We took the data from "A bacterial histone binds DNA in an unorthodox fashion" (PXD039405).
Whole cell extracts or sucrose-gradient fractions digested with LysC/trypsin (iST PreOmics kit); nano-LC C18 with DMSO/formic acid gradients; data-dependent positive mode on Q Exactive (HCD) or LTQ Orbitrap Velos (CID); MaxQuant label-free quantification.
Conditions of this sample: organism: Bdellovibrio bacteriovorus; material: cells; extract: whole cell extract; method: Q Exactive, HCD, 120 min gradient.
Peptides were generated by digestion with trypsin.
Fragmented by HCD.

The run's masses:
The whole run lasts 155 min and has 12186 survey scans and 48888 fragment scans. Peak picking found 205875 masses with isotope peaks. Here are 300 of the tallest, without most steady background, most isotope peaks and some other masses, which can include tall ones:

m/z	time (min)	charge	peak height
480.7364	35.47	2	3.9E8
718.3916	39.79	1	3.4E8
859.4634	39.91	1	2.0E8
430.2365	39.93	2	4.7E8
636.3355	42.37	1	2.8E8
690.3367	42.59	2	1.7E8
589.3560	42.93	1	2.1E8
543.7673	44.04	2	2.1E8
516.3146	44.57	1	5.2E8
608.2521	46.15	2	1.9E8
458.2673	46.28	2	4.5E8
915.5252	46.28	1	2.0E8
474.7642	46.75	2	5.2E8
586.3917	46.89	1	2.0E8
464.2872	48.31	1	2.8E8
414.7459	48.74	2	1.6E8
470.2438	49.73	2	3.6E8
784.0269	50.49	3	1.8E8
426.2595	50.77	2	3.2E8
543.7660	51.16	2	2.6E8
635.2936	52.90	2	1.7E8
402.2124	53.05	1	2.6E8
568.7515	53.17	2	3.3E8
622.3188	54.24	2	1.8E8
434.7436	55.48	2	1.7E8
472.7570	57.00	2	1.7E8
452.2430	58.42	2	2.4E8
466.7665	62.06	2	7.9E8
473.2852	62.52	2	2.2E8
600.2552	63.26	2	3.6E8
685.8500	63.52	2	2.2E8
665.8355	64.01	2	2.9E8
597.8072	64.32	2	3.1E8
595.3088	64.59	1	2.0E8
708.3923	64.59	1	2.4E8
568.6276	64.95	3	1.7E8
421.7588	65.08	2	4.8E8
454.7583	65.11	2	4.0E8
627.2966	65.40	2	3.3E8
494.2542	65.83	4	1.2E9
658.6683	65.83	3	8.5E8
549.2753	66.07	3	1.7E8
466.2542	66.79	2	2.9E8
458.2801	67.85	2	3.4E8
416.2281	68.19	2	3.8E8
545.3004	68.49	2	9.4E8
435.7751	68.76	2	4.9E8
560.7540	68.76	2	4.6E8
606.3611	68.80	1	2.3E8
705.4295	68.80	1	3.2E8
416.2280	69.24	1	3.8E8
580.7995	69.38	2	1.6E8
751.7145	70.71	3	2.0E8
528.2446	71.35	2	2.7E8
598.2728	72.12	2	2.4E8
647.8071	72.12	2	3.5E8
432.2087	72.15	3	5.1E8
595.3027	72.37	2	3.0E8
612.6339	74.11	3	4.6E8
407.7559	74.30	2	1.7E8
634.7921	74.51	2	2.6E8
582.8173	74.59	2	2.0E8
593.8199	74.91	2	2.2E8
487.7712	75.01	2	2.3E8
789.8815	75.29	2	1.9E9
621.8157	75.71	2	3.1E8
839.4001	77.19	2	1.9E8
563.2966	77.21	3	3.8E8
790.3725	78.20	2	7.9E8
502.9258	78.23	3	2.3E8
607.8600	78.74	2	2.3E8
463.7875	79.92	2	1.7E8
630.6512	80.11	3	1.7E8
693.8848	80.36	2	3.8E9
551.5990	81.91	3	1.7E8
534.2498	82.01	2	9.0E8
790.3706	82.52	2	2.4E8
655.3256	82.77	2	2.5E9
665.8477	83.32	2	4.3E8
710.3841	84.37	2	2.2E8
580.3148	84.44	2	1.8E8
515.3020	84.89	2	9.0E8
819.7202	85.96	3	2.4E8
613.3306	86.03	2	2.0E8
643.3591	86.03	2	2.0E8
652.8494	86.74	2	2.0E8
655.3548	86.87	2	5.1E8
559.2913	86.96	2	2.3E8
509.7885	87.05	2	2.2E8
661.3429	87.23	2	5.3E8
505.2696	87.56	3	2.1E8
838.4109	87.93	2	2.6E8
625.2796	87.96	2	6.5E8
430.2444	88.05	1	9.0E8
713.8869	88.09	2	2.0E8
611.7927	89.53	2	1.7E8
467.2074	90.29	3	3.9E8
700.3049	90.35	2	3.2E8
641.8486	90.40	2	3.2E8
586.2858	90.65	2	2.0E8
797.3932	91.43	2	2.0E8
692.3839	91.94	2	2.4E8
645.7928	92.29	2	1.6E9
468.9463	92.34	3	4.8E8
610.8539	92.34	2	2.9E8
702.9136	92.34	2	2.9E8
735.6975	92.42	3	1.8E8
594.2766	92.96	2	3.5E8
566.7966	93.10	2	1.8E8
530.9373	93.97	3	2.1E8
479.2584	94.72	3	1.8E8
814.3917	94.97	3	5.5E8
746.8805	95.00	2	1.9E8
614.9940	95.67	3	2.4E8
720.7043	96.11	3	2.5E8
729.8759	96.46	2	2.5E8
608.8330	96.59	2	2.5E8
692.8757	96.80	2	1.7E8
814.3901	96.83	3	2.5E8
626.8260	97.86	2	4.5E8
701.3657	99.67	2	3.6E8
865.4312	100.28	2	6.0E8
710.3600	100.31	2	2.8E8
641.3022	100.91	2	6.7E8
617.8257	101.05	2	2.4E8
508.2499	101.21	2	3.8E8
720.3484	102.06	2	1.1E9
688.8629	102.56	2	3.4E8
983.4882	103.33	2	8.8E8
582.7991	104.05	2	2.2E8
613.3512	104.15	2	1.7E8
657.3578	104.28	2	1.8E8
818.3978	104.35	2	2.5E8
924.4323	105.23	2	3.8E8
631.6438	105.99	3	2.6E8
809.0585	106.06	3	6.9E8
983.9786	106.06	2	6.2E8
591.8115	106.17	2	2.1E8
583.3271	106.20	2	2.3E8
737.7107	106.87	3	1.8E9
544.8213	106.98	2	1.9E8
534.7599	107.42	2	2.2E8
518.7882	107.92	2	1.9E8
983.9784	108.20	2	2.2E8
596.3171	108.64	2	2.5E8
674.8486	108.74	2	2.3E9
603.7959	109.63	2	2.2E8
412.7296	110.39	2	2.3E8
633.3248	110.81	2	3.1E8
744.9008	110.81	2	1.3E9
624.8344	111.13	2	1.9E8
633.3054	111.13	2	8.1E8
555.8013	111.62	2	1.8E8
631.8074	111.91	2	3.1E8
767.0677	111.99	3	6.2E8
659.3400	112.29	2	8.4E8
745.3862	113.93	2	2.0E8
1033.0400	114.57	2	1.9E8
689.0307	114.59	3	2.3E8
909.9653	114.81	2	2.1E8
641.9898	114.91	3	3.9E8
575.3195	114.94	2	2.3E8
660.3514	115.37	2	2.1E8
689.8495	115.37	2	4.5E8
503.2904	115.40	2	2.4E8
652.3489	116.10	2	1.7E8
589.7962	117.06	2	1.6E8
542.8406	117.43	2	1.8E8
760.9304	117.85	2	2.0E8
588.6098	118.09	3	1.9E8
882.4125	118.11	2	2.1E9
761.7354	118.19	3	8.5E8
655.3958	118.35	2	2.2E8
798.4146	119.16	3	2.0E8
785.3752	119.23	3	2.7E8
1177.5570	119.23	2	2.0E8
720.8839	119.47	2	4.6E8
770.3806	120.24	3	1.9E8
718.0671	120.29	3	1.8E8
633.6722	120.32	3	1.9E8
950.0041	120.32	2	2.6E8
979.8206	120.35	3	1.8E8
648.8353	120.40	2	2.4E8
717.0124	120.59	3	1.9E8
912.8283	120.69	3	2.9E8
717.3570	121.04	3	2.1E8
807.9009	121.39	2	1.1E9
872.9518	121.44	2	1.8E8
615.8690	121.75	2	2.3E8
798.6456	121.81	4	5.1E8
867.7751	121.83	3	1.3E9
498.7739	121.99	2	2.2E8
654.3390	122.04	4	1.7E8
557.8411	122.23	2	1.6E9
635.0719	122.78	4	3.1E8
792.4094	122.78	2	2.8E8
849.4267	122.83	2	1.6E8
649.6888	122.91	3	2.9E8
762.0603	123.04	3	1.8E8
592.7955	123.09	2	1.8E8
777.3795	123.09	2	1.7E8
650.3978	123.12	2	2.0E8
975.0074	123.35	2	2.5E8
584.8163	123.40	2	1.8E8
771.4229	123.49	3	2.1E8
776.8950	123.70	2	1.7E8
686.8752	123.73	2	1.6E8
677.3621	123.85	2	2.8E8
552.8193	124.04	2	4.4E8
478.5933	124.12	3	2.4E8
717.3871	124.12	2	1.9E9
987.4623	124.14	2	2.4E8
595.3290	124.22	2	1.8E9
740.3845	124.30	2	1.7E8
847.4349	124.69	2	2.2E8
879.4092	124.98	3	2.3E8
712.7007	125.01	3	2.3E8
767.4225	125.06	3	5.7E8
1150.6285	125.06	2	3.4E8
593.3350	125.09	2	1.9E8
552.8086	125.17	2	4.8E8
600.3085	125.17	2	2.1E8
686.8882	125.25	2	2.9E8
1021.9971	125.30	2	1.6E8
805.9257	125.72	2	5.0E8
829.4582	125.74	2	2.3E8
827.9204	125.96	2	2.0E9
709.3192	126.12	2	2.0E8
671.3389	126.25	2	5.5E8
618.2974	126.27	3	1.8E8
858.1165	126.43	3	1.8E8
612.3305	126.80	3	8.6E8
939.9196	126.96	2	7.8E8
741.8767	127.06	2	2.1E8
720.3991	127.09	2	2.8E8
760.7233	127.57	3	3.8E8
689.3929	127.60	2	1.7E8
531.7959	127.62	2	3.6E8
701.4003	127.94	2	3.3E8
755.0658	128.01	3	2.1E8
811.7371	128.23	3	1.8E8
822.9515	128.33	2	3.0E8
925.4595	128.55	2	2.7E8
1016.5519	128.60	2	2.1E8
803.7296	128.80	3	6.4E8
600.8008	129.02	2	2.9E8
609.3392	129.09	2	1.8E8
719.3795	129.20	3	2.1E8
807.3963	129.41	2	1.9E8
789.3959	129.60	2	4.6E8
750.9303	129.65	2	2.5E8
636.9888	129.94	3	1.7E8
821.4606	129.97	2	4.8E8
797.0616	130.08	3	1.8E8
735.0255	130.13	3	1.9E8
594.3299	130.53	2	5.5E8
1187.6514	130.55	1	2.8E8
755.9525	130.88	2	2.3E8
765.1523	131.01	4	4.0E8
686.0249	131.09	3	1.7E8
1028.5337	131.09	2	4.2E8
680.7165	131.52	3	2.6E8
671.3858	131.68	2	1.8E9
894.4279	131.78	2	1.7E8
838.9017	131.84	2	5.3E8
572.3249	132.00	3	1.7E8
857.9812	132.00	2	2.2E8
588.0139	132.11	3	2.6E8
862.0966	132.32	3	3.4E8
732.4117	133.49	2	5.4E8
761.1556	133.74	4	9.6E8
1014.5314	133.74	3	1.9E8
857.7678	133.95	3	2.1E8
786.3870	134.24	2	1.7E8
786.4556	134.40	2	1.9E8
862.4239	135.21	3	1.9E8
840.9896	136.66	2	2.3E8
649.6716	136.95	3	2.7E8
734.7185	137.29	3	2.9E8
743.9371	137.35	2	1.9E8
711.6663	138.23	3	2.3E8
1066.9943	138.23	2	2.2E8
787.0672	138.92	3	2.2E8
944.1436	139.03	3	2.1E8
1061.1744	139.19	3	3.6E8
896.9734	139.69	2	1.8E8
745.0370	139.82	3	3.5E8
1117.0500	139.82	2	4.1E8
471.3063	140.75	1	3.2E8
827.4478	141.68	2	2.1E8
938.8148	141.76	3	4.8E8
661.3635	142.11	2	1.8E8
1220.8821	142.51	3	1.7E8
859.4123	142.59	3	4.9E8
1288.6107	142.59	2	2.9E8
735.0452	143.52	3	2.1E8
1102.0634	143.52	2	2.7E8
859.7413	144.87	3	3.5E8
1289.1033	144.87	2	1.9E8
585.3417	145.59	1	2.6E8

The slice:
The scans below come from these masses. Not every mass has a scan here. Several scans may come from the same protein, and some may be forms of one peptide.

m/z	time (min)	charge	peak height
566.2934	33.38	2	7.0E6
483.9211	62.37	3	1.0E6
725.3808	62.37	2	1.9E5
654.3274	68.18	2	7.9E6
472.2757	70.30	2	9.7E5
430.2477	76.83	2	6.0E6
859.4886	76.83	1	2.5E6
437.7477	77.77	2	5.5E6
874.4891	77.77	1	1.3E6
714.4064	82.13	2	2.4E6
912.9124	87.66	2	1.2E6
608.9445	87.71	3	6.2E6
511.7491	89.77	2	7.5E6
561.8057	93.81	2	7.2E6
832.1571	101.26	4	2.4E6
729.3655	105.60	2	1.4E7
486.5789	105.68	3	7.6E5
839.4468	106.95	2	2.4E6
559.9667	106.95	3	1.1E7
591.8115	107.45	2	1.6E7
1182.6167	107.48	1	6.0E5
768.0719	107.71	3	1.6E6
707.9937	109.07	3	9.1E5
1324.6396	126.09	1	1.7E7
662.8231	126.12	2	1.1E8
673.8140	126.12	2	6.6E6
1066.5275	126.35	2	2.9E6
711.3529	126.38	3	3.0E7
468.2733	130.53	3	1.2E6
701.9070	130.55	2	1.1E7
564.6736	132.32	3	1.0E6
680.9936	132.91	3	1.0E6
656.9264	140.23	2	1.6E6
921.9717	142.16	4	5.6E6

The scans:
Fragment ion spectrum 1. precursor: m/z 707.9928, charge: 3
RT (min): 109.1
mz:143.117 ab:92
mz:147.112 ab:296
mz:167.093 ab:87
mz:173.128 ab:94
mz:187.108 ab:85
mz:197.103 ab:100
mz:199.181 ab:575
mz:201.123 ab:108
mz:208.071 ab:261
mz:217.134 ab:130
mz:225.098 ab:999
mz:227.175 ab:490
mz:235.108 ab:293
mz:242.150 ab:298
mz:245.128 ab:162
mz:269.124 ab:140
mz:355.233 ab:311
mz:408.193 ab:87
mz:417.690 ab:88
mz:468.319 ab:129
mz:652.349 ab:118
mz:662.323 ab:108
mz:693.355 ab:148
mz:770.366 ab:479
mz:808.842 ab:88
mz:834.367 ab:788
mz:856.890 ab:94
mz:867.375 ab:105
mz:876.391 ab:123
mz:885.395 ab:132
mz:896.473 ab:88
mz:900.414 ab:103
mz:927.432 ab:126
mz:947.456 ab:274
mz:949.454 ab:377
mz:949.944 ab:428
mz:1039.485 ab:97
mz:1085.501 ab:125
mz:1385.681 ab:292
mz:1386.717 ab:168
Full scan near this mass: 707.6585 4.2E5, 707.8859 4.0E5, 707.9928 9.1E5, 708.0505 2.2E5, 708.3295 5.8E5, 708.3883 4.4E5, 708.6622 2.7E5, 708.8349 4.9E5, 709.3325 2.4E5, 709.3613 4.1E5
Best match: unknown

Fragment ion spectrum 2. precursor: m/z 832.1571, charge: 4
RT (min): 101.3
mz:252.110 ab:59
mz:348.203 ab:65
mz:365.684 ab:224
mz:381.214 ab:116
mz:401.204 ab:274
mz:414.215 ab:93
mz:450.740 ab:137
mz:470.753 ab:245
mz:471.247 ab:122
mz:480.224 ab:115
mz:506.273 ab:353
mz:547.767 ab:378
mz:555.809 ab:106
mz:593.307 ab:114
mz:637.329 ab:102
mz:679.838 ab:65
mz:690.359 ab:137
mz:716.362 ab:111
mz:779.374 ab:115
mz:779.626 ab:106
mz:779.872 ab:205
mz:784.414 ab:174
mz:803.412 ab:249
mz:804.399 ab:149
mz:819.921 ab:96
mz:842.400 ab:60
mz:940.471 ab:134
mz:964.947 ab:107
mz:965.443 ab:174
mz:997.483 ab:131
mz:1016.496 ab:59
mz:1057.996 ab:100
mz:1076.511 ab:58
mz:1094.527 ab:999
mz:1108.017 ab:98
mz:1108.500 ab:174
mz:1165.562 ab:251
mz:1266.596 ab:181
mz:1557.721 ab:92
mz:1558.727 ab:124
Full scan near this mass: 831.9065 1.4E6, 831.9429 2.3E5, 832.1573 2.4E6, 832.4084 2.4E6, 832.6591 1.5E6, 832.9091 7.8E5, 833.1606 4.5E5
Best match: unassigned

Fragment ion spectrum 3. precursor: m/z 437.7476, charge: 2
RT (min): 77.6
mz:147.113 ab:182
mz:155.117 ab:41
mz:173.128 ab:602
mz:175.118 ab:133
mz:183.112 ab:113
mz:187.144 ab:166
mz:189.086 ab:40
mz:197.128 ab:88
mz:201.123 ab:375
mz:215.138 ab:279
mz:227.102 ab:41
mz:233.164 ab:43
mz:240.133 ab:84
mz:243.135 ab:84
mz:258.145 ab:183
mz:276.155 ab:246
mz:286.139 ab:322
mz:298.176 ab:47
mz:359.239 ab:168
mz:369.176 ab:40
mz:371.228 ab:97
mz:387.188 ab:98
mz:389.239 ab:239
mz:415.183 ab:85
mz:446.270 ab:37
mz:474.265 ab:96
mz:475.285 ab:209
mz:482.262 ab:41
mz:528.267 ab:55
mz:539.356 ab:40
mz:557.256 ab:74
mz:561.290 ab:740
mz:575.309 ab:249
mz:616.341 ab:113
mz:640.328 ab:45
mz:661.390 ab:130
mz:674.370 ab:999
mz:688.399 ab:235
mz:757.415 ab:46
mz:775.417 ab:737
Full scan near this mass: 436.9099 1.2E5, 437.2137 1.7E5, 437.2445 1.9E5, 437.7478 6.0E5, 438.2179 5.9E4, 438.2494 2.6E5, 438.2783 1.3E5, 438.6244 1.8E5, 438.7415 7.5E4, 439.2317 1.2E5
Best match: VTLGDLEK - high
From: Carbohydrate kinase, PfkB family (pfkB, Q6MPV6)
Interpreted peaks: {"147.113": "y1", "276.155": "y2", "389.239": "y3", "561.290": "y5", "674.370": "y6", "775.417": "y7", "201.123": "b2", "371.228": "b4", "258.145": "y2-H2O", "757.415": "y7-H2O", "183.112": "b2-H2O", "173.128": "a2", "187.144": "TL-CO internal", "197.128": "TL-H2O internal", "215.138": "TL internal", "243.135": "LE internal", "286.139": "LGD internal", "387.188": "TLGD internal", "415.183": "GDLE internal"}
Probable second peptide in the scan: TSLTDALR [z=2] - y1 175.118, b2 189.086, y3 359.239, y4 474.265, y5 575.309, y6 688.399

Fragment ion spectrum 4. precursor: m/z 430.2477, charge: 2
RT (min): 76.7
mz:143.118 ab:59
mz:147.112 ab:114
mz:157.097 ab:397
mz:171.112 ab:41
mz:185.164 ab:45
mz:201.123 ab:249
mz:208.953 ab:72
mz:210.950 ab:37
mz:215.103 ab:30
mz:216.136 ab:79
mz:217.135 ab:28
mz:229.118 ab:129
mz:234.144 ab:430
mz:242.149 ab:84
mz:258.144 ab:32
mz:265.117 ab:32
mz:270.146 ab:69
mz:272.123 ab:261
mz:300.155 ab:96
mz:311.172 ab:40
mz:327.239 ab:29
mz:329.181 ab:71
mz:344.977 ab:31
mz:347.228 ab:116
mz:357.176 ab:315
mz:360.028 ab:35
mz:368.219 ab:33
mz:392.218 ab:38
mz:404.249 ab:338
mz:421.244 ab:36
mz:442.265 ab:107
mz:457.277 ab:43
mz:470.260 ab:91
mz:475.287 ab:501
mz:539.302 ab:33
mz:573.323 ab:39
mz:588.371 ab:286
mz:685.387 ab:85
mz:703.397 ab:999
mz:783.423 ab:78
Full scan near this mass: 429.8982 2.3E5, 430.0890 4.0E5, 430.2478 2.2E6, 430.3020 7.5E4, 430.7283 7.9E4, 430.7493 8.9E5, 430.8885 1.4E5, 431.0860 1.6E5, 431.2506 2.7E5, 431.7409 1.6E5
Best match: GVDLAGLSK - high
From: Carbohydrate kinase, PfkB family (pfkB, Q6MPV6)
Interpreted peaks: {"147.112": "y1", "234.144": "y2", "347.228": "y3", "404.249": "y4", "475.287": "y5", "588.371": "y6", "703.397": "y7", "157.097": "b2", "272.123": "b3", "216.136": "y2-H2O", "457.277": "y5-H2O", "685.387": "y7-H2O", "421.244": "p-H2O++", "143.118": "GL-CO internal", "171.112": "GL internal", "201.123": "LS internal", "215.103": "VD internal", "229.118": "DL internal", "242.149": "LAG internal", "258.144": "GLS internal", "300.155": "DLA internal", "329.181": "AGLS internal", "357.176": "DLAG internal"}

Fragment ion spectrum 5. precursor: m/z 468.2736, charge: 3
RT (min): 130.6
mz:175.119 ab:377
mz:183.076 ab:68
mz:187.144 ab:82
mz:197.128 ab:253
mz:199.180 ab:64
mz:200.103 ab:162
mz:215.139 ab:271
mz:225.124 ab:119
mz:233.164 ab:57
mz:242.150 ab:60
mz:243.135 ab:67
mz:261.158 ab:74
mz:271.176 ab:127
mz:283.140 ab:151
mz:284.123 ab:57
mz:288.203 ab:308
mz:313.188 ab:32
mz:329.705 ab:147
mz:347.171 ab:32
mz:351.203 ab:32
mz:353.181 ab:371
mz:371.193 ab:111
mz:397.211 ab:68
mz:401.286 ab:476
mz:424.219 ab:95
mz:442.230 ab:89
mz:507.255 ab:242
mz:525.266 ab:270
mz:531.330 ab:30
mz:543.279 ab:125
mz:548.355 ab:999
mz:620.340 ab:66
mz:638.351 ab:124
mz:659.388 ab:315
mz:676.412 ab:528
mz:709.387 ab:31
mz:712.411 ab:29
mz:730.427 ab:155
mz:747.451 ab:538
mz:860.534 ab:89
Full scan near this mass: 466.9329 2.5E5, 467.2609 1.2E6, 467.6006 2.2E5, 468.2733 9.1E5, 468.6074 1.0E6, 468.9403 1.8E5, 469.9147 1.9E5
Best match: EIQATIAQFLIR - fairly high; alternatively EIQATIAQFLLR - very low
I/L variants: identical fragment masses.
From: Ribosome-binding factor A (rbfA, Q6MMS5)
Interpreted peaks under the best match: {"175.119": "y1", "288.203": "y2", "401.286": "y3", "548.355": "y4", "676.412": "y5", "747.451": "y6", "860.534": "y7", "243.135": "b2", "371.193": "b3", "442.230": "b4", "543.279": "b5", "271.176": "y2-NH3", "531.330": "y4-NH3", "659.388": "y5-NH3", "730.427": "y6-NH3", "225.124": "b2-H2O", "353.181": "b3-H2O", "424.219": "b4-H2O", "525.266": "b5-H2O", "638.351": "b6-H2O", "709.387": "b7-H2O", "215.139": "a2", "200.103": "QA internal", "233.164": "FL-CO internal", "242.150": "IQ internal", "261.158": "FL internal", "313.188": "IQA internal", "347.171": "AQF internal"}

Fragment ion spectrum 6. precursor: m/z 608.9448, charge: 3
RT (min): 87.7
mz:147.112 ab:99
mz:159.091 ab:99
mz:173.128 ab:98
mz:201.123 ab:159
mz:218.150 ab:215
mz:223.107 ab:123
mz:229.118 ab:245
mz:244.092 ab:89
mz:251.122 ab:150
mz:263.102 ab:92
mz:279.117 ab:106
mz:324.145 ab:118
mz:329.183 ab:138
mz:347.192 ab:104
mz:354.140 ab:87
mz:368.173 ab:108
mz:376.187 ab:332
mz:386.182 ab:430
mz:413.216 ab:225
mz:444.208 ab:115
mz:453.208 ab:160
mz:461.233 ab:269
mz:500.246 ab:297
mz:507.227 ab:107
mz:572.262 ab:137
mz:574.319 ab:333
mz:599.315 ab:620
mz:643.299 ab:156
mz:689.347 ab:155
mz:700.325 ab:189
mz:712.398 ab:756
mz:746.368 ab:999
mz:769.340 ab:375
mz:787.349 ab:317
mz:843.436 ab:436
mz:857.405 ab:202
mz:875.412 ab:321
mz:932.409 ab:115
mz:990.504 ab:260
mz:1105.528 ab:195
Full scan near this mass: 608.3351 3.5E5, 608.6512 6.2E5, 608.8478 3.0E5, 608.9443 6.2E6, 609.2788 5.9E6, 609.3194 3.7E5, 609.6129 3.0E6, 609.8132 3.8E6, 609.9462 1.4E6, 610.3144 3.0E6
Best match: TFHWAGSYEGDLNEAK - high
From: Carbohydrate kinase, PfkB family (pfkB, Q6MPV6)
Interpreted peaks: {"147.112": "y1", "218.150": "y2", "347.192": "y3", "461.233": "y4", "574.319": "y5", "689.347": "y6", "746.368": "y7", "875.412": "y8", "386.182": "b3", "572.262": "b4", "643.299": "b5", "700.325": "b6", "787.349": "b7", "201.123": "y2-NH3", "329.183": "y3-H2O", "444.208": "y4-NH3", "857.405": "y8-H2O", "368.173": "b3-H2O", "769.340": "b7-H2O", "932.409": "b8-H2O", "229.118": "DL internal", "244.092": "NE internal", "324.145": "HW internal", "159.091": "imm. W"}

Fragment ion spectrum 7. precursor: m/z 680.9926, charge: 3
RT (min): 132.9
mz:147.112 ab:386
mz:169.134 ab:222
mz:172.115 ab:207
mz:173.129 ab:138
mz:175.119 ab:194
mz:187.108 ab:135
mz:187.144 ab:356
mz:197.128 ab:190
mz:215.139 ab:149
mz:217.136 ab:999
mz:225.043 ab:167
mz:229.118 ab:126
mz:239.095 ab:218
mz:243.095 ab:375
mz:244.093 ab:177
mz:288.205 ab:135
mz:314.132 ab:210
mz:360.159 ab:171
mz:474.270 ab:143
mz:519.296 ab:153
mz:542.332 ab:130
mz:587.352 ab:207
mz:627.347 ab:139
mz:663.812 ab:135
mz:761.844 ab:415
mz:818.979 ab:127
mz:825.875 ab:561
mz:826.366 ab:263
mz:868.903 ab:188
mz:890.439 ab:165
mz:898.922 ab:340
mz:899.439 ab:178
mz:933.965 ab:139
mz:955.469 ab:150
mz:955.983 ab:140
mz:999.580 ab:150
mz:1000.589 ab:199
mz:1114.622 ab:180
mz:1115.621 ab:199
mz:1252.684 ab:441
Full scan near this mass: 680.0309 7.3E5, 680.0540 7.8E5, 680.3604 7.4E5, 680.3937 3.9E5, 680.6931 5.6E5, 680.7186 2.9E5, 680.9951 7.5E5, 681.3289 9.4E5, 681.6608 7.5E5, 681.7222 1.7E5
Best match: no reliable match

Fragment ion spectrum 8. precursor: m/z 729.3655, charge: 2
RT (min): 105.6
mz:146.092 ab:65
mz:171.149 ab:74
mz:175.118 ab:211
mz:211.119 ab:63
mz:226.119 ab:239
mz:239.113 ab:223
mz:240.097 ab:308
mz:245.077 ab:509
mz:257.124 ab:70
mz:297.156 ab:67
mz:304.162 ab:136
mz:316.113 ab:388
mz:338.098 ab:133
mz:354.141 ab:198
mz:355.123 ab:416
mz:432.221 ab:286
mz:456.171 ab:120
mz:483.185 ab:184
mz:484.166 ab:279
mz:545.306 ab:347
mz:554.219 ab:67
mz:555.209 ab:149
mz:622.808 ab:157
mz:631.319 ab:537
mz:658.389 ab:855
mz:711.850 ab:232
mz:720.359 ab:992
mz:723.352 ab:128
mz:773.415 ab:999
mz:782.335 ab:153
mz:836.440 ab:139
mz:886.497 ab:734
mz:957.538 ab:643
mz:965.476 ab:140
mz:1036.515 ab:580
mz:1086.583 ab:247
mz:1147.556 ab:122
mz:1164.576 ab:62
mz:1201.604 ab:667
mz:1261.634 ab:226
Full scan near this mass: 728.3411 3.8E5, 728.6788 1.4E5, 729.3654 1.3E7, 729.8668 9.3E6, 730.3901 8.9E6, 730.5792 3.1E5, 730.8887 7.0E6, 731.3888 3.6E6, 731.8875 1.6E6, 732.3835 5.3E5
Best match: QQDEALDLLQER - high
From: Ribosome-binding factor A (rbfA, Q6MMS5)
Interpreted peaks: {"175.118": "y1", "304.162": "y2", "432.221": "y3", "545.306": "y4", "658.389": "y5", "773.415": "y6", "886.497": "y7", "957.538": "y8", "1086.583": "y9", "1201.604": "y10", "257.124": "b2", "239.113": "b2-H2O", "240.097": "b2-NH3", "354.141": "b3-H2O", "355.123": "b3-NH3", "483.185": "b4-H2O", "484.166": "b4-NH3", "554.219": "b5-H2O", "555.209": "b5-NH3", "782.335": "b7-H2O", "720.359": "p-H2O++", "245.077": "DE internal", "316.113": "DEA internal"}

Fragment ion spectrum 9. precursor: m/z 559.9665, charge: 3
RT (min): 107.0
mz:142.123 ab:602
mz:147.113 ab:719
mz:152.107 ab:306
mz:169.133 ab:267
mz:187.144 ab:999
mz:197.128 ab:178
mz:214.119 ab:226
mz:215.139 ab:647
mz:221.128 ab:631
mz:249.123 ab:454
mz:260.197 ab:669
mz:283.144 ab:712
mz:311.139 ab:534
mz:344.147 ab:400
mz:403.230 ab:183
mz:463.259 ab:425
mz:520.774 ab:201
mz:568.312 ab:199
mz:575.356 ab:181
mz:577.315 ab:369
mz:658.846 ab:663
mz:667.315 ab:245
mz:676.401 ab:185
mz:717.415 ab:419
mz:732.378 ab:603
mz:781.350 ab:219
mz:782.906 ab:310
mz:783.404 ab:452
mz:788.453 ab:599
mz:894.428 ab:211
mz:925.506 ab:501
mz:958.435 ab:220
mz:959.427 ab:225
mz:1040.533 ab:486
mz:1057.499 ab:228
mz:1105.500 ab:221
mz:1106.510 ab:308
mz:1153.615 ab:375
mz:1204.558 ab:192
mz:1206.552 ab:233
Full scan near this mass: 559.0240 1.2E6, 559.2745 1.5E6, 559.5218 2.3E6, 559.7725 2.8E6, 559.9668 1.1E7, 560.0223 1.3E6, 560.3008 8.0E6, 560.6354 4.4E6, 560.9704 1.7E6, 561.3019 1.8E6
Best match: LTFYLDHATEQVLK - high
From: Ribosome-binding factor A (rbfA, Q6MMS5)
Interpreted peaks: {"147.113": "y1", "260.197": "y2", "717.415": "y6", "788.453": "y7", "925.506": "y8", "463.259": "y8++", "1040.533": "y9", "520.774": "y9++", "1153.615": "y10", "577.315": "y10++", "658.846": "y11++", "732.378": "y12++", "782.906": "y13++", "215.139": "b2", "568.312": "y10-H2O++", "197.128": "b2-H2O", "187.144": "a2", "221.128": "TF-CO internal", "249.123": "TF internal", "283.144": "FY-CO internal", "311.139": "FY internal", "783.404": "y13++ isotope"}

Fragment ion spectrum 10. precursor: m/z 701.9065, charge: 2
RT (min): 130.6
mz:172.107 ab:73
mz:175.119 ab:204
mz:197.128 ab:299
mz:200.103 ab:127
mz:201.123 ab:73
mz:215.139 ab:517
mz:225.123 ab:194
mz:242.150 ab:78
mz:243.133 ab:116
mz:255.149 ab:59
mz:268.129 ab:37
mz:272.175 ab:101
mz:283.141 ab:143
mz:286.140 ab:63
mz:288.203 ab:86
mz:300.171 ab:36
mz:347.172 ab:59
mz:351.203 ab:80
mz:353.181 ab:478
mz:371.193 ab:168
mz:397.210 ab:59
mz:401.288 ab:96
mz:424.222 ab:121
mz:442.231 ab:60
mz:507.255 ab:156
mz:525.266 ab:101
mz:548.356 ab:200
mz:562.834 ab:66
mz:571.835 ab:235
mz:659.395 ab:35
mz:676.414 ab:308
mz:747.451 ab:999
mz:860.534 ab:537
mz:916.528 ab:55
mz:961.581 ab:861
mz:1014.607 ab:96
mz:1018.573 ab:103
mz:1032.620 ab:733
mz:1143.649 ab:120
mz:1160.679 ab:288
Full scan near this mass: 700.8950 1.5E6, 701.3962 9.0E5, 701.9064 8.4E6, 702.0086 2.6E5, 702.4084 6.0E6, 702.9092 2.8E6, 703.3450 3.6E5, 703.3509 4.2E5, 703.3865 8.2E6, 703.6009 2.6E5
The same neutral mass as scan 5, at another charge and at about the same time. Recurring here: scan 5's b4, y1, y2, y3, y4, y5, y6 and y7.
Best match: EIQATIAQFLIR - fairly high; alternatively EIQATIAQFLLR - very low
I/L variants: identical fragment masses.
From: Ribosome-binding factor A (rbfA, Q6MMS5)
Interpreted peaks under the best match: {"175.119": "y1", "288.203": "y2", "401.288": "y3", "548.356": "y4", "676.414": "y5", "747.451": "y6", "860.534": "y7", "961.581": "y8", "1032.620": "y9", "1160.679": "y10", "243.133": "b2", "371.193": "b3", "442.231": "b4", "1014.607": "y9-H2O", "1143.649": "y10-NH3", "571.835": "y10-H2O++", "225.123": "b2-H2O", "353.181": "b3-H2O", "424.222": "b4-H2O", "525.266": "b5-H2O", "215.139": "a2", "172.107": "QA-CO internal", "200.103": "QA internal", "242.150": "IQ internal", "347.172": "AQF internal"}

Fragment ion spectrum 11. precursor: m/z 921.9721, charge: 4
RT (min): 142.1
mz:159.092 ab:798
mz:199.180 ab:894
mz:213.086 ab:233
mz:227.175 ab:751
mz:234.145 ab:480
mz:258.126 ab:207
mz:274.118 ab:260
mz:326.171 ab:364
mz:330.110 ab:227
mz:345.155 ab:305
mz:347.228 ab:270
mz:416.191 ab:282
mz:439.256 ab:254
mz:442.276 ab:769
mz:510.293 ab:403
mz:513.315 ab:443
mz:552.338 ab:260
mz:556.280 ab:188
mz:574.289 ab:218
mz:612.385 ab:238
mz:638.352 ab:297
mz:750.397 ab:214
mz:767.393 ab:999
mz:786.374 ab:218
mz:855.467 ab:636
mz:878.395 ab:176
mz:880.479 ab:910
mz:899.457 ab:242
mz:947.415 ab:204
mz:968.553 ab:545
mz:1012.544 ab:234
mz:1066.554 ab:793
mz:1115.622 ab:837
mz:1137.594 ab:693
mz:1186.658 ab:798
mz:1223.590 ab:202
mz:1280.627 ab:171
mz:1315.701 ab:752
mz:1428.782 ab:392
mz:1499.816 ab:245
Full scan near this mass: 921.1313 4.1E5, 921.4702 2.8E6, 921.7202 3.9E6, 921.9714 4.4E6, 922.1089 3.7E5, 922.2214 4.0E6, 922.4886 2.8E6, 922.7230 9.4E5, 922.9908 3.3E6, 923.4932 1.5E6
Best match: unidentified

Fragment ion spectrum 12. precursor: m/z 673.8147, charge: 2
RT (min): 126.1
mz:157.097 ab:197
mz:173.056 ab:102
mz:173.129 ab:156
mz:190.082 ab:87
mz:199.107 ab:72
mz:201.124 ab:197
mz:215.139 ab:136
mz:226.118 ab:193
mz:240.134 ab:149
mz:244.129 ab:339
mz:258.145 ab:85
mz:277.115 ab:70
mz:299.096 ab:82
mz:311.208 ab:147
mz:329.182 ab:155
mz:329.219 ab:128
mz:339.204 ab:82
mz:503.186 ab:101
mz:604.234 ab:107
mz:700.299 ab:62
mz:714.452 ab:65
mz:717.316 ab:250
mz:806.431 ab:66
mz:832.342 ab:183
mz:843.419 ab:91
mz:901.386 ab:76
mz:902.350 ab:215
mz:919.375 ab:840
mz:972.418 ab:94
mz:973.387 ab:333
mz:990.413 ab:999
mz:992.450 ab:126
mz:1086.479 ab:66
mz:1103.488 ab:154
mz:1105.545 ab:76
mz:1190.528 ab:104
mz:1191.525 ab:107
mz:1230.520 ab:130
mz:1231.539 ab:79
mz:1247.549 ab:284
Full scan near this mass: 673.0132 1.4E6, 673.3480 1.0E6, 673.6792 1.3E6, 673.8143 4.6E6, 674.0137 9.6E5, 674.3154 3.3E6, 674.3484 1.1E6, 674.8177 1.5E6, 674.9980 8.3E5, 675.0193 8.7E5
Best match: no peptide assigned

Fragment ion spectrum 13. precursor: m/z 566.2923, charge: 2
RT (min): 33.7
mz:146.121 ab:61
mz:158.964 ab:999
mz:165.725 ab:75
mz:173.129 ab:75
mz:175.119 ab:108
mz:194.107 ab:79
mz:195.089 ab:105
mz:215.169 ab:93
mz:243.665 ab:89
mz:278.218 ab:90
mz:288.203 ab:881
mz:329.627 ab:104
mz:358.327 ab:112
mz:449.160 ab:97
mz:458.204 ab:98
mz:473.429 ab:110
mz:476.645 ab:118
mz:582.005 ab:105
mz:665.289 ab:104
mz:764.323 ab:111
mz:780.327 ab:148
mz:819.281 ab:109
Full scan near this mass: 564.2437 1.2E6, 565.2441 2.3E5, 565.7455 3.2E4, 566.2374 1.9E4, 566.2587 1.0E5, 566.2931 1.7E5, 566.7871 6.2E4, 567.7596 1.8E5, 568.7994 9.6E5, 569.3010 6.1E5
Best match: no confident match

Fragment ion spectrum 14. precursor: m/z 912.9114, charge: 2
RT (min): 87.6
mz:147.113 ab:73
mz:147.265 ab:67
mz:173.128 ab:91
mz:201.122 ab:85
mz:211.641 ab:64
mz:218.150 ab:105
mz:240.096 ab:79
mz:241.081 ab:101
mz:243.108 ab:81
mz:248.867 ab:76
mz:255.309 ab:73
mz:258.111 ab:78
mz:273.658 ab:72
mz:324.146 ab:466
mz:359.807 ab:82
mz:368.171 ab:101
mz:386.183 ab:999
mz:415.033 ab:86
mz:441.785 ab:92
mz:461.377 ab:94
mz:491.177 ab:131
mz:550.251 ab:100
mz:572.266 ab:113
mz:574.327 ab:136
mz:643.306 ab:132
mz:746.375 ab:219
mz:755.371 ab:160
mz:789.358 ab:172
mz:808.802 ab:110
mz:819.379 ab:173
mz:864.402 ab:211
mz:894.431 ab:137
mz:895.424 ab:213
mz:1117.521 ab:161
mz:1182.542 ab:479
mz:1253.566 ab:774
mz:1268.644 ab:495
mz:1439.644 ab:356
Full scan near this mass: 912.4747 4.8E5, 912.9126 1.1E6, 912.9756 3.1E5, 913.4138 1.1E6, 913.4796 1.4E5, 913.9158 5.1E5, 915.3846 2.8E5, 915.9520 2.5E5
The same neutral mass as scan 6, in a different charge state and at about the same time. Shared peaks include scan 6's b3, b4, b5, y1, y2, y5 and y7.
Best match: TFHWAGSYEGDLNEAK - fairly high
From: Carbohydrate kinase, PfkB family (pfkB, Q6MPV6)
Interpreted peaks: {"147.113": "y1", "218.150": "y2", "574.327": "y5", "746.375": "y7", "1182.542": "y11", "1253.566": "y12", "1439.644": "y13", "386.183": "b3", "572.266": "b4", "643.306": "b5", "201.122": "y2-NH3", "368.171": "b3-H2O", "324.146": "HW internal"}

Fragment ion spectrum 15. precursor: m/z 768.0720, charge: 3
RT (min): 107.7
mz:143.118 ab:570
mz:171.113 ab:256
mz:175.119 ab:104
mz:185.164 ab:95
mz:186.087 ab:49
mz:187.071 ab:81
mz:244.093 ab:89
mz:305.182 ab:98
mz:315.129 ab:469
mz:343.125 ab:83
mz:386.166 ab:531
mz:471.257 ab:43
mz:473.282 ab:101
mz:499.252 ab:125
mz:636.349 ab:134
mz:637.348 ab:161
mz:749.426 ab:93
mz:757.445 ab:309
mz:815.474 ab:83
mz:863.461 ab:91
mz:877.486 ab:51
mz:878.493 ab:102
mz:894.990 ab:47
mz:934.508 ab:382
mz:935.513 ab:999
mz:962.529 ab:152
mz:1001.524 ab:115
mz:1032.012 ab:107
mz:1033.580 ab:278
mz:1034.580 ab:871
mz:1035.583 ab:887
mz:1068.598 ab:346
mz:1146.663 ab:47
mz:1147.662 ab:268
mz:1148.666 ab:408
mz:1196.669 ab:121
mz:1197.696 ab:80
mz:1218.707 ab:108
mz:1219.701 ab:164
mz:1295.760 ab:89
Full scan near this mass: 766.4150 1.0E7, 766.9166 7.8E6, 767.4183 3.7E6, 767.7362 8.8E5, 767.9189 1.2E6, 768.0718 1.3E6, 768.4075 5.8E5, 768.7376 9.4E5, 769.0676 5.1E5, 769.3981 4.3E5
Best match: GIESGANDYVVKPVDPELLSAK selected as M+1 - fairly high
From: Two-component system sensor histidine kinase/response regulator, hybrid ('one-component system') (afsQ, Q6MHL4)
Interpreted peaks: {"305.182": "y3", "757.445": "y7", "1068.598": "y10", "1196.669": "y11", "1295.760": "y12", "1001.524": "y19++", "171.113": "b2", "143.118": "a2"}

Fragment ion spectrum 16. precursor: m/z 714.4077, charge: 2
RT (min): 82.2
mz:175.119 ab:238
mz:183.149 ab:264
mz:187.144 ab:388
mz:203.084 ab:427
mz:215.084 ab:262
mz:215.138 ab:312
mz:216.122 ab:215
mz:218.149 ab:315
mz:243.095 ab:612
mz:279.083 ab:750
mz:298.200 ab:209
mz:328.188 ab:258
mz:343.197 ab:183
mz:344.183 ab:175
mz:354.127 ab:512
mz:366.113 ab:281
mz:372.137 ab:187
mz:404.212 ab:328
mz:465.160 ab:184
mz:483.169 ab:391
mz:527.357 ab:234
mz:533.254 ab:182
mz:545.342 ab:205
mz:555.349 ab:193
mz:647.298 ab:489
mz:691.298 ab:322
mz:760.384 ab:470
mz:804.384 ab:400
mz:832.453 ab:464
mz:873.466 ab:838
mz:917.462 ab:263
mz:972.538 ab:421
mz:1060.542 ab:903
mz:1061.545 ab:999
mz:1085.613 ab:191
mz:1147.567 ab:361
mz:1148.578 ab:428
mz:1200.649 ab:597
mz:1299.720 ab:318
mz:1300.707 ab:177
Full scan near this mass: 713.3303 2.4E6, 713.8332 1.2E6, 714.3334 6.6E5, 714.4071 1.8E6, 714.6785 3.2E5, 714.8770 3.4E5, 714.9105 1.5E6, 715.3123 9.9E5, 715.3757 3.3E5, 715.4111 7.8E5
Best match: KVDLVLINEGEAK - high
From: Carbohydrate kinase, PfkB family (pfkB, Q6MPV6)
Interpreted peaks: {"218.149": "y2", "404.212": "y4", "533.254": "y5", "647.298": "y6", "760.384": "y7", "873.466": "y8", "972.538": "y9", "1085.613": "y10", "1200.649": "y11", "1299.720": "y12", "343.197": "b3", "555.349": "b5", "527.357": "a5", "328.188": "VDL internal"}

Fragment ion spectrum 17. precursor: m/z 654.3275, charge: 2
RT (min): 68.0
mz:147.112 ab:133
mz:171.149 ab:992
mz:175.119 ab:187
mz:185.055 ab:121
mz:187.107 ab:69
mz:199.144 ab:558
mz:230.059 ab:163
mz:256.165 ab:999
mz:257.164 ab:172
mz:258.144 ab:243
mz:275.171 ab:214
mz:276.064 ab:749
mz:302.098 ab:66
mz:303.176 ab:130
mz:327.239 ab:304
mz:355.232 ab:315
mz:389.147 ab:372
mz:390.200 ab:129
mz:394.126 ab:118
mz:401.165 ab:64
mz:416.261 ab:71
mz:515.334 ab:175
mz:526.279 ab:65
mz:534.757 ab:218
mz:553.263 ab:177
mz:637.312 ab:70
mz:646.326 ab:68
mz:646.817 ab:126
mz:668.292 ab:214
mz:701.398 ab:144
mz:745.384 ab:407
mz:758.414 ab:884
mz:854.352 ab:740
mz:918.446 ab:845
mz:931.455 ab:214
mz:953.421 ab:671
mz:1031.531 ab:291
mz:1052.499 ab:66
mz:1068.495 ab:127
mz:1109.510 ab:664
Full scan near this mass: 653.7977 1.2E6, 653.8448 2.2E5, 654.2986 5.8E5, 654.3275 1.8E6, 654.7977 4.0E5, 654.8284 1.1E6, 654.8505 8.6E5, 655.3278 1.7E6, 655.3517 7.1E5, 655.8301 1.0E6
Best match: VVGVVGEDYDQK - high
From: Carbohydrate kinase, PfkB family (pfkB, Q6MPV6)
Interpreted peaks: {"147.112": "y1", "275.171": "y2", "390.200": "y3", "553.263": "y4", "668.292": "y5", "854.352": "y7", "953.421": "y8", "1052.499": "y9", "1109.510": "y10", "199.144": "b2", "256.165": "b3", "355.232": "b4", "918.446": "b9", "258.144": "y2-NH3", "171.149": "a2", "327.239": "a4", "302.098": "GED internal", "394.126": "DYD internal", "401.165": "VGED internal"}

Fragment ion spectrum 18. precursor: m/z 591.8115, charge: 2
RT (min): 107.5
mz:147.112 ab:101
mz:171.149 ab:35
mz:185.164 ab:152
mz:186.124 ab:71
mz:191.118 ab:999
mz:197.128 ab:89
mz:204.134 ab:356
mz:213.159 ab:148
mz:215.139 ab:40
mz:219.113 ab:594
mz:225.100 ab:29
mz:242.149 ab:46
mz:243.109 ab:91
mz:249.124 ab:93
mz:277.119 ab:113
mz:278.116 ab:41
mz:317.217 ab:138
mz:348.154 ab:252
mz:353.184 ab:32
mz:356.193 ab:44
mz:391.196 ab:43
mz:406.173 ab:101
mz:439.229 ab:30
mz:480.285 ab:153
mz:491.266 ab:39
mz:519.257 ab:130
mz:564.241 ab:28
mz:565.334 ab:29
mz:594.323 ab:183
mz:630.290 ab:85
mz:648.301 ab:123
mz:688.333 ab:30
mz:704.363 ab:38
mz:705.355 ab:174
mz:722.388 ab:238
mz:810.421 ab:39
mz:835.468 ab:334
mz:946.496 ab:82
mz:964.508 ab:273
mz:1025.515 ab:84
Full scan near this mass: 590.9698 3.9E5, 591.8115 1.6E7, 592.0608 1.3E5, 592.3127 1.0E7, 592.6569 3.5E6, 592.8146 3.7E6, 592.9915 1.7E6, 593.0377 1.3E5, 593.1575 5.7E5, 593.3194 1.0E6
Best match: AFEIQNYIGK - high
From: Ribosome-binding factor A (rbfA, Q6MMS5)
Interpreted peaks: {"147.112": "y1", "204.134": "y2", "317.217": "y3", "480.285": "y4", "594.323": "y5", "722.388": "y6", "835.468": "y7", "964.508": "y8", "219.113": "b2", "348.154": "b3", "186.124": "y2-H2O", "705.355": "y6-NH3", "353.184": "y6-NH3++", "946.496": "y8-H2O", "191.118": "a2", "242.149": "IQ internal", "243.109": "QN internal", "249.124": "FE-CO internal", "277.119": "FE internal", "278.116": "NY internal", "356.193": "IQN internal", "391.196": "NYI internal", "406.173": "QNY internal", "519.257": "IQNY internal"}

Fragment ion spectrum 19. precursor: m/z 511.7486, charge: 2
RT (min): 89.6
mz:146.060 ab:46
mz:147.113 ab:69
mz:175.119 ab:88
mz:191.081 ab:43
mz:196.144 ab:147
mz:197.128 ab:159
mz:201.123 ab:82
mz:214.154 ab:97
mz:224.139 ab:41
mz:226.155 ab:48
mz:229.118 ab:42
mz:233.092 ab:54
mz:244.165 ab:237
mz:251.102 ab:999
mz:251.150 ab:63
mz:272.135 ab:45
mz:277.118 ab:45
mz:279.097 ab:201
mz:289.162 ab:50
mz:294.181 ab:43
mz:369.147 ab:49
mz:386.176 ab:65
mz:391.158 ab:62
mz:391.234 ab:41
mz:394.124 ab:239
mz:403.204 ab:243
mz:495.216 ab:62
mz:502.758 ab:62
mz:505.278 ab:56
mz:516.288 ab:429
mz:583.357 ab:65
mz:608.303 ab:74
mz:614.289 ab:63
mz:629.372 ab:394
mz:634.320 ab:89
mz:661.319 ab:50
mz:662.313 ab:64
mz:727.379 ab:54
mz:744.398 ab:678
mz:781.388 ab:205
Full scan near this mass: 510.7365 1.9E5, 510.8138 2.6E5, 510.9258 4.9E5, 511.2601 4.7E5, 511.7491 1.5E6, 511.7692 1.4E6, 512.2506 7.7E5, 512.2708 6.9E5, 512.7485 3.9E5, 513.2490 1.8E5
Best match: DYDLLNNR - high
From: Carbohydrate kinase, PfkB family (pfkB, Q6MPV6)
Interpreted peaks: {"175.119": "y1", "289.162": "y2", "403.204": "y3", "516.288": "y4", "629.372": "y5", "744.398": "y6", "279.097": "b2", "394.124": "b3", "272.135": "y2-NH3", "386.176": "y3-NH3", "727.379": "y6-NH3", "251.102": "a2", "201.123": "DL-CO internal", "229.118": "DL internal"}

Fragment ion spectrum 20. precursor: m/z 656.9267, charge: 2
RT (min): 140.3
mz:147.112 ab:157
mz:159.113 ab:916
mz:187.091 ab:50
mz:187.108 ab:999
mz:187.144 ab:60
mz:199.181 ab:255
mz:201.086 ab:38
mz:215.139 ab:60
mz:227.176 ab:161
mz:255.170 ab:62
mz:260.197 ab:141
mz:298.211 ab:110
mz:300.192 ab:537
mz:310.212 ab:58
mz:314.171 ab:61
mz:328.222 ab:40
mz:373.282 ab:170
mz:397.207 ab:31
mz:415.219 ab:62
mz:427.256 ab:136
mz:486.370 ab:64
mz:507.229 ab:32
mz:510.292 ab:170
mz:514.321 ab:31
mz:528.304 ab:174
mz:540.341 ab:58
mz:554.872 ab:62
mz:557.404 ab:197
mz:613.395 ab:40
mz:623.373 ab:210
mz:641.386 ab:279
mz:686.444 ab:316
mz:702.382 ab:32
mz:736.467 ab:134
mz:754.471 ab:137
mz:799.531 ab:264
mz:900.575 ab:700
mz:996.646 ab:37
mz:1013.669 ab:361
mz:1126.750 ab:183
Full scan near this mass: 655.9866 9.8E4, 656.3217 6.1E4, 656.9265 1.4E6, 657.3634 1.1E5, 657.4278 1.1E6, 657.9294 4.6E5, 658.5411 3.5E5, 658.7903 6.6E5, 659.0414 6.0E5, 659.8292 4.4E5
Best match: SVLLTLEALLIK - high
From: Two-component system sensor histidine kinase/response regulator, hybrid ('one-component system') (afsQ, Q6MHL4)
Interpreted peaks: {"147.112": "y1", "260.197": "y2", "373.282": "y3", "486.370": "y4", "557.404": "y5", "686.444": "y6", "799.531": "y7", "900.575": "y8", "1013.669": "y9", "1126.750": "y10", "187.108": "b2", "300.192": "b3", "514.321": "b5", "996.646": "y9-NH3", "554.872": "y10-H2O++", "159.113": "a2", "187.144": "LT-CO internal", "199.181": "LL-CO internal", "201.086": "EA internal", "215.139": "LT internal", "227.176": "LL internal", "298.211": "ALL internal", "310.212": "LLT-H2O internal", "314.171": "LEA internal", "328.222": "LLT internal", "415.219": "TLEA internal", "427.256": "LEAL internal"}

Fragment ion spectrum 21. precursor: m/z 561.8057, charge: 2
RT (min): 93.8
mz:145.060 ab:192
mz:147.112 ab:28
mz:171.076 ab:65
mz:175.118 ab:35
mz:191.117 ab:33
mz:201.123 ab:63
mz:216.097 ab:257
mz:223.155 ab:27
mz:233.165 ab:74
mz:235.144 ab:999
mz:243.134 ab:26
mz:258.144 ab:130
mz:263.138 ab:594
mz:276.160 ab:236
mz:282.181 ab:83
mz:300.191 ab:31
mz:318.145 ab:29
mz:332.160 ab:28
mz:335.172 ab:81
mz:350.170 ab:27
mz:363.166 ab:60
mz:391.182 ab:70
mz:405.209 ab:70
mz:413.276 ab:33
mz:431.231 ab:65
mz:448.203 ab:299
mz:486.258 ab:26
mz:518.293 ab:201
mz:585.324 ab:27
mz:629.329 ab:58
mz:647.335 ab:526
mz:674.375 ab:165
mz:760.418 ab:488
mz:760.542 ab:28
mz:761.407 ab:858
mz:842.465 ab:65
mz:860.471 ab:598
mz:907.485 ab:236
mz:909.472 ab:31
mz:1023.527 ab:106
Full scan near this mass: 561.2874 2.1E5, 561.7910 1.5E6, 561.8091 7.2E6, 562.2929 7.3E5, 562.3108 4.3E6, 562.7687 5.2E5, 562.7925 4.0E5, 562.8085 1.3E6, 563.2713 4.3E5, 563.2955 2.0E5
Best match: VYVSILGDEK - high
From: Ribosome-binding factor A (rbfA, Q6MMS5)
Interpreted peaks: {"147.112": "y1", "276.160": "y2", "391.182": "y3", "448.203": "y4", "674.375": "y6", "761.407": "y7", "860.471": "y8", "1023.527": "y9", "263.138": "b2", "258.144": "y2-H2O", "842.465": "y8-H2O", "431.231": "b4-H2O", "235.144": "a2", "201.123": "SI internal", "282.181": "VSI-H2O internal", "300.191": "VSI internal", "332.160": "YVS-H2O internal", "350.170": "YVS internal", "413.276": "VSIL internal"}

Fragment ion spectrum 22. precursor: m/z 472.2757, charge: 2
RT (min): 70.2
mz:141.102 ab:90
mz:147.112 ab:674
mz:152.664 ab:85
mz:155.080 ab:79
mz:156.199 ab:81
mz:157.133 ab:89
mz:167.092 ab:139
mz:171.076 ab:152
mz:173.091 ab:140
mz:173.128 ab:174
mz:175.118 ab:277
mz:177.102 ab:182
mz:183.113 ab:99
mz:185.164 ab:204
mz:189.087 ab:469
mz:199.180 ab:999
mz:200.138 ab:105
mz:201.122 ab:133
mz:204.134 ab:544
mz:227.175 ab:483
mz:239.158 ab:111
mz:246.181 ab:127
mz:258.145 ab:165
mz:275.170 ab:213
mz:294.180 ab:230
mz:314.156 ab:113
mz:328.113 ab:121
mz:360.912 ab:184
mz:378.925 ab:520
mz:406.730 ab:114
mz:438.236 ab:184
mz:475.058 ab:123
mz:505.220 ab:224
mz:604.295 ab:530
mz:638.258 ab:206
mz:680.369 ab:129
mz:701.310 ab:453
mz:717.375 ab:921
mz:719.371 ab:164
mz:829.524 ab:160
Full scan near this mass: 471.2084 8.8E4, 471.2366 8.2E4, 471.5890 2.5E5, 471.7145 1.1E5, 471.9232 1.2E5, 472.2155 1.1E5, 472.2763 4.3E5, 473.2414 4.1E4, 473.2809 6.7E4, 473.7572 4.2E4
Best match: ILIVDDQK - high
From: Two-component system sensor histidine kinase/response regulator, hybrid ('one-component system') (afsQ, Q6MHL4)
Interpreted peaks: {"147.112": "y1", "275.170": "y2", "505.220": "y4", "604.295": "y5", "717.375": "y6", "227.175": "b2", "258.145": "y2-NH3", "406.730": "y7-H2O++", "199.180": "a2"}

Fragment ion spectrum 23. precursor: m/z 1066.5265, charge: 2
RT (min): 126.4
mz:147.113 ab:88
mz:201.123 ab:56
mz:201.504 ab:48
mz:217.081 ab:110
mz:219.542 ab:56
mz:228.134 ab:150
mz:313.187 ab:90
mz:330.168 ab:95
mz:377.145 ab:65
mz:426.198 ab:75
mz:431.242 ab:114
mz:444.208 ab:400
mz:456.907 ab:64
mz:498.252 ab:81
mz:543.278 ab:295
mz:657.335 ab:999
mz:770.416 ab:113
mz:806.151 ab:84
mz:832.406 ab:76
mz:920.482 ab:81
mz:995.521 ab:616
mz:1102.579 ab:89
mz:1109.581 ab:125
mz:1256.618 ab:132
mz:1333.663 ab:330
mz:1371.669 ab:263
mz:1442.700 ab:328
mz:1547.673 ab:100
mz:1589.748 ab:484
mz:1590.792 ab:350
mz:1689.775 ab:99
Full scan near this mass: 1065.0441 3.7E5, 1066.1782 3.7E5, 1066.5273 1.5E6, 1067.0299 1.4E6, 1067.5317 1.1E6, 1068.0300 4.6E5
Best match: TDLNVFADFNPQLPEHFK - high
From: Carbohydrate kinase, PfkB family (pfkB, Q6MPV6)
Interpreted peaks: {"147.113": "y1", "431.242": "y3", "657.335": "y5", "770.416": "y6", "995.521": "y8", "1109.581": "y9", "1256.618": "y10", "1371.669": "y11", "1442.700": "y12", "1589.748": "y13", "217.081": "b2", "330.168": "b3", "444.208": "b4", "543.278": "b5", "426.198": "b4-H2O", "228.134": "LN internal", "377.145": "DFN internal"}

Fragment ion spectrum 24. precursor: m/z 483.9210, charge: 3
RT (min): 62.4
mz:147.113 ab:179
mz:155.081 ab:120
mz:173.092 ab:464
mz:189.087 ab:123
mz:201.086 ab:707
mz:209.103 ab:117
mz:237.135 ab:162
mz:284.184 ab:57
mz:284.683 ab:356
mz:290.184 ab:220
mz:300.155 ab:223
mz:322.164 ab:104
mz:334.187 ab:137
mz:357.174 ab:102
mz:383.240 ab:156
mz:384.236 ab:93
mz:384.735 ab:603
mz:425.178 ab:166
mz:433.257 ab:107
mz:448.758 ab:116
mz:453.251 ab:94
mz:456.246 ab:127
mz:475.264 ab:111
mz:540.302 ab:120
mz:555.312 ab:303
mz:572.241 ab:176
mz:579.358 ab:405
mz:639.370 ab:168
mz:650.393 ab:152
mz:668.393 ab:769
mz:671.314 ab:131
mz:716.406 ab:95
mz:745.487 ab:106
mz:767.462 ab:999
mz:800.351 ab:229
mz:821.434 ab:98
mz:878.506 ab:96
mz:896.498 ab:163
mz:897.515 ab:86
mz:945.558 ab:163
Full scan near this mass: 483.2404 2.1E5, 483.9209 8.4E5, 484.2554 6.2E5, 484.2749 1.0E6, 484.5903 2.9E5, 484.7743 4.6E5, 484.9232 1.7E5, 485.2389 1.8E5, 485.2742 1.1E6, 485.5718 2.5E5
Best match: DTAHFVEAPVHVK - high
From: Two-component system sensor histidine kinase/response regulator, hybrid ('one-component system') (afsQ, Q6MHL4)
Interpreted peaks: {"147.113": "y1", "383.240": "y3", "579.358": "y5", "290.184": "y5++", "650.393": "y6", "878.506": "y8", "425.178": "b4", "572.241": "b5", "671.314": "b6", "800.351": "b7", "189.087": "a2", "300.155": "VEA internal", "334.187": "PVH internal", "433.257": "PVHV internal"}

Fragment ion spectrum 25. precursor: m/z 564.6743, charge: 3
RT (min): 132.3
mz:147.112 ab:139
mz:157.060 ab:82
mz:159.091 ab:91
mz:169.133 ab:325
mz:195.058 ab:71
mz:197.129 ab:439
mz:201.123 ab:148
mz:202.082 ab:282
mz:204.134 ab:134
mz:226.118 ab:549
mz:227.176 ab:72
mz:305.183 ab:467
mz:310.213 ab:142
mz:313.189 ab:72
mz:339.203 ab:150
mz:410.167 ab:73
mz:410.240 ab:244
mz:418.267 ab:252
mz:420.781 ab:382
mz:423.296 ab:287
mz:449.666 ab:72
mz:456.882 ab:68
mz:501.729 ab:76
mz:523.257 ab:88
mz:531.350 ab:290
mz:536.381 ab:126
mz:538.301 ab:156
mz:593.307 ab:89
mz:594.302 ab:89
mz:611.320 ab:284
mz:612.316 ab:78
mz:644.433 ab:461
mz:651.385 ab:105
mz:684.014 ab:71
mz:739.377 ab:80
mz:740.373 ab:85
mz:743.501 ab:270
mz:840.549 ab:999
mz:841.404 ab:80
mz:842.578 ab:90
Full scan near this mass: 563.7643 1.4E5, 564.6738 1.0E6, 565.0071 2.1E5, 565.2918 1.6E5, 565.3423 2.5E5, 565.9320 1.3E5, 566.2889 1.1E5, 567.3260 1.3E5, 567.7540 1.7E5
Best match: SNPQLAQLPVILLTGK - high
From: Two-component system sensor histidine kinase/response regulator, hybrid ('one-component system') (afsQ, Q6MHL4)
Interpreted peaks: {"147.112": "y1", "204.134": "y2", "305.183": "y3", "418.267": "y4", "531.350": "y5", "644.433": "y6", "743.501": "y7", "840.549": "y8", "420.781": "y8++", "202.082": "b2", "611.320": "b6", "739.377": "b7", "201.123": "y4-NH3++", "410.167": "b4-NH3", "523.257": "b5-NH3", "593.307": "b6-H2O", "169.133": "PV-CO internal", "197.129": "PV internal", "226.118": "PQ internal", "227.176": "IL internal", "310.213": "LPV internal", "313.189": "QLA internal", "339.203": "PQL internal", "410.240": "PQLA internal", "423.296": "LPVI internal", "536.381": "PVILL internal", "538.301": "PQLAQ internal", "651.385": "PQLAQL internal"}

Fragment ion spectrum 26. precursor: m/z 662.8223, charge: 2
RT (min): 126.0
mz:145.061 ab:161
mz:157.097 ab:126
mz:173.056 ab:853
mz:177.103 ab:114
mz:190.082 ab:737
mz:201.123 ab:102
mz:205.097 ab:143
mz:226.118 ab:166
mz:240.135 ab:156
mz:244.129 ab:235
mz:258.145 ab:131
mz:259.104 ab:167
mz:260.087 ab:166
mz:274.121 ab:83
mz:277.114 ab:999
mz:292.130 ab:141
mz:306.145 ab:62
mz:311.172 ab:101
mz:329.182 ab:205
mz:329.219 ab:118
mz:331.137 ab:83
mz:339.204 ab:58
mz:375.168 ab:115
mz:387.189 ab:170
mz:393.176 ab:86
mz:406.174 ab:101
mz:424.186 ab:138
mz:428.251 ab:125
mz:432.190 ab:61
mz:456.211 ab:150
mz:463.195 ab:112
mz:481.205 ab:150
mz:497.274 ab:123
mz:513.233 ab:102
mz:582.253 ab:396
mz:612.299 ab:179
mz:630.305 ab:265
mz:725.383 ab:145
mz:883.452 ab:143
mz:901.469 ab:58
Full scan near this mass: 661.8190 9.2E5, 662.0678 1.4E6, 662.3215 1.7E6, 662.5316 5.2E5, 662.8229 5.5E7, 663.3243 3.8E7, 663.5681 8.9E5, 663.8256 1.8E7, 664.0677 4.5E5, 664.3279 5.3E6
Best match: VGSLASDITGFSGN - high
From: Putative Flagellin Flp1-like domain-containing protein (Bd0119, Q6MRG6)
Interpreted peaks: {"190.082": "y2", "277.114": "y3", "424.186": "y4", "481.205": "y5", "582.253": "y6", "157.097": "b2", "244.129": "b3", "428.251": "b5", "630.305": "b7", "901.469": "b10", "173.056": "y2-NH3", "259.104": "y3-H2O", "260.087": "y3-NH3", "406.174": "y4-H2O", "463.195": "y5-H2O", "226.118": "b3-H2O", "339.204": "b4-H2O", "497.274": "b6-H2O", "612.299": "b7-H2O", "725.383": "b8-H2O", "883.452": "b10-H2O", "145.061": "GS internal", "177.103": "GF-CO internal", "201.123": "SL internal", "205.097": "GF internal", "240.135": "GSL-H2O internal", "258.145": "GSL internal", "274.121": "GFS-H2O internal", "292.130": "GFS internal", "306.145": "TGF internal", "329.182": "GSLA internal", "387.189": "LASD internal", "393.176": "TGFS internal"}

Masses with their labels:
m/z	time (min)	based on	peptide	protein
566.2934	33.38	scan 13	unassigned	-
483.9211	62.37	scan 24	DTAHFVEAPVHVK	afsQ
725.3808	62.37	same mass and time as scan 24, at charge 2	DTAHFVEAPVHVK	afsQ
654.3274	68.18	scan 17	VVGVVGEDYDQK	pfkB
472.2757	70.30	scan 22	ILIVDDQK	afsQ
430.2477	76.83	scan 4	GVDLAGLSK	pfkB
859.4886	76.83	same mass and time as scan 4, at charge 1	GVDLAGLSK	pfkB
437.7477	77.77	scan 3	VTLGDLEK	pfkB
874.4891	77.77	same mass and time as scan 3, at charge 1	VTLGDLEK	pfkB
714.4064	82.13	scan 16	KVDLVLINEGEAK	pfkB
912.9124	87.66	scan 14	TFHWAGSYEGDLNEAK	pfkB
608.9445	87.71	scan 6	TFHWAGSYEGDLNEAK	pfkB
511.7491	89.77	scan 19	DYDLLNNR	pfkB
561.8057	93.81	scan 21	VYVSILGDEK	rbfA
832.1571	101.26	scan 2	unassigned	-
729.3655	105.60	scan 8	QQDEALDLLQER	rbfA
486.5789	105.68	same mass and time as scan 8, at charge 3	QQDEALDLLQER	rbfA
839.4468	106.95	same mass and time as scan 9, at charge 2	LTFYLDHATEQVLK	rbfA
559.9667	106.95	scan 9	LTFYLDHATEQVLK	rbfA
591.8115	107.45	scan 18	AFEIQNYIGK	rbfA
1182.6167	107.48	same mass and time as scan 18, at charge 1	AFEIQNYIGK	rbfA
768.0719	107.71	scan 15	GIESGANDYVVKPVDPELLSAK selected as M+1	afsQ
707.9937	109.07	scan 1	unassigned	-
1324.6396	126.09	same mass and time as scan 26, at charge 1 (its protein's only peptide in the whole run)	VGSLASDITGFSGN	Putative Flagellin Flp1-like domain-containing protein (Q6MRG6) (rests on one peptide)
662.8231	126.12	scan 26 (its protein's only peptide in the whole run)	VGSLASDITGFSGN	Putative Flagellin Flp1-like domain-containing protein (Q6MRG6) (rests on one peptide)
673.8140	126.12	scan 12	unassigned	-
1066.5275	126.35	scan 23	TDLNVFADFNPQLPEHFK	pfkB
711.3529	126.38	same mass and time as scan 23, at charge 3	TDLNVFADFNPQLPEHFK	pfkB
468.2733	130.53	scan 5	EIQATIAQFLIR	rbfA
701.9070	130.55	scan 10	EIQATIAQFLIR	rbfA
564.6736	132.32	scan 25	SNPQLAQLPVILLTGK	afsQ
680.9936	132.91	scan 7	unassigned	-
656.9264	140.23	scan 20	SVLLTLEALLIK	afsQ
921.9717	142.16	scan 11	unassigned	-

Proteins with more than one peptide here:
- Scans 3, 4, 6, 14, 16, 17, 19 and 23: 7 peptides of Carbohydrate kinase, PfkB family (pfkB, Q6MPV6). These scans cover residues 45-73, 78-93, 97-114, 164-176 and 284-291 of its 302 residues.
- Scans 5, 8, 9, 10, 18 and 21: 5 peptides of Ribosome-binding factor A (rbfA, Q6MMS5). These scans cover residues 16-27, 53-84 and 94-107 of its 134 residues.
- Scans 15, 20, 22, 24 and 25: 5 peptides of Two-component system sensor histidine kinase/response regulator, hybrid ('one-component system') (afsQ, Q6MHL4). These scans cover residues 4-23, 70-85, 94-115 and 126-138 of its 229 residues.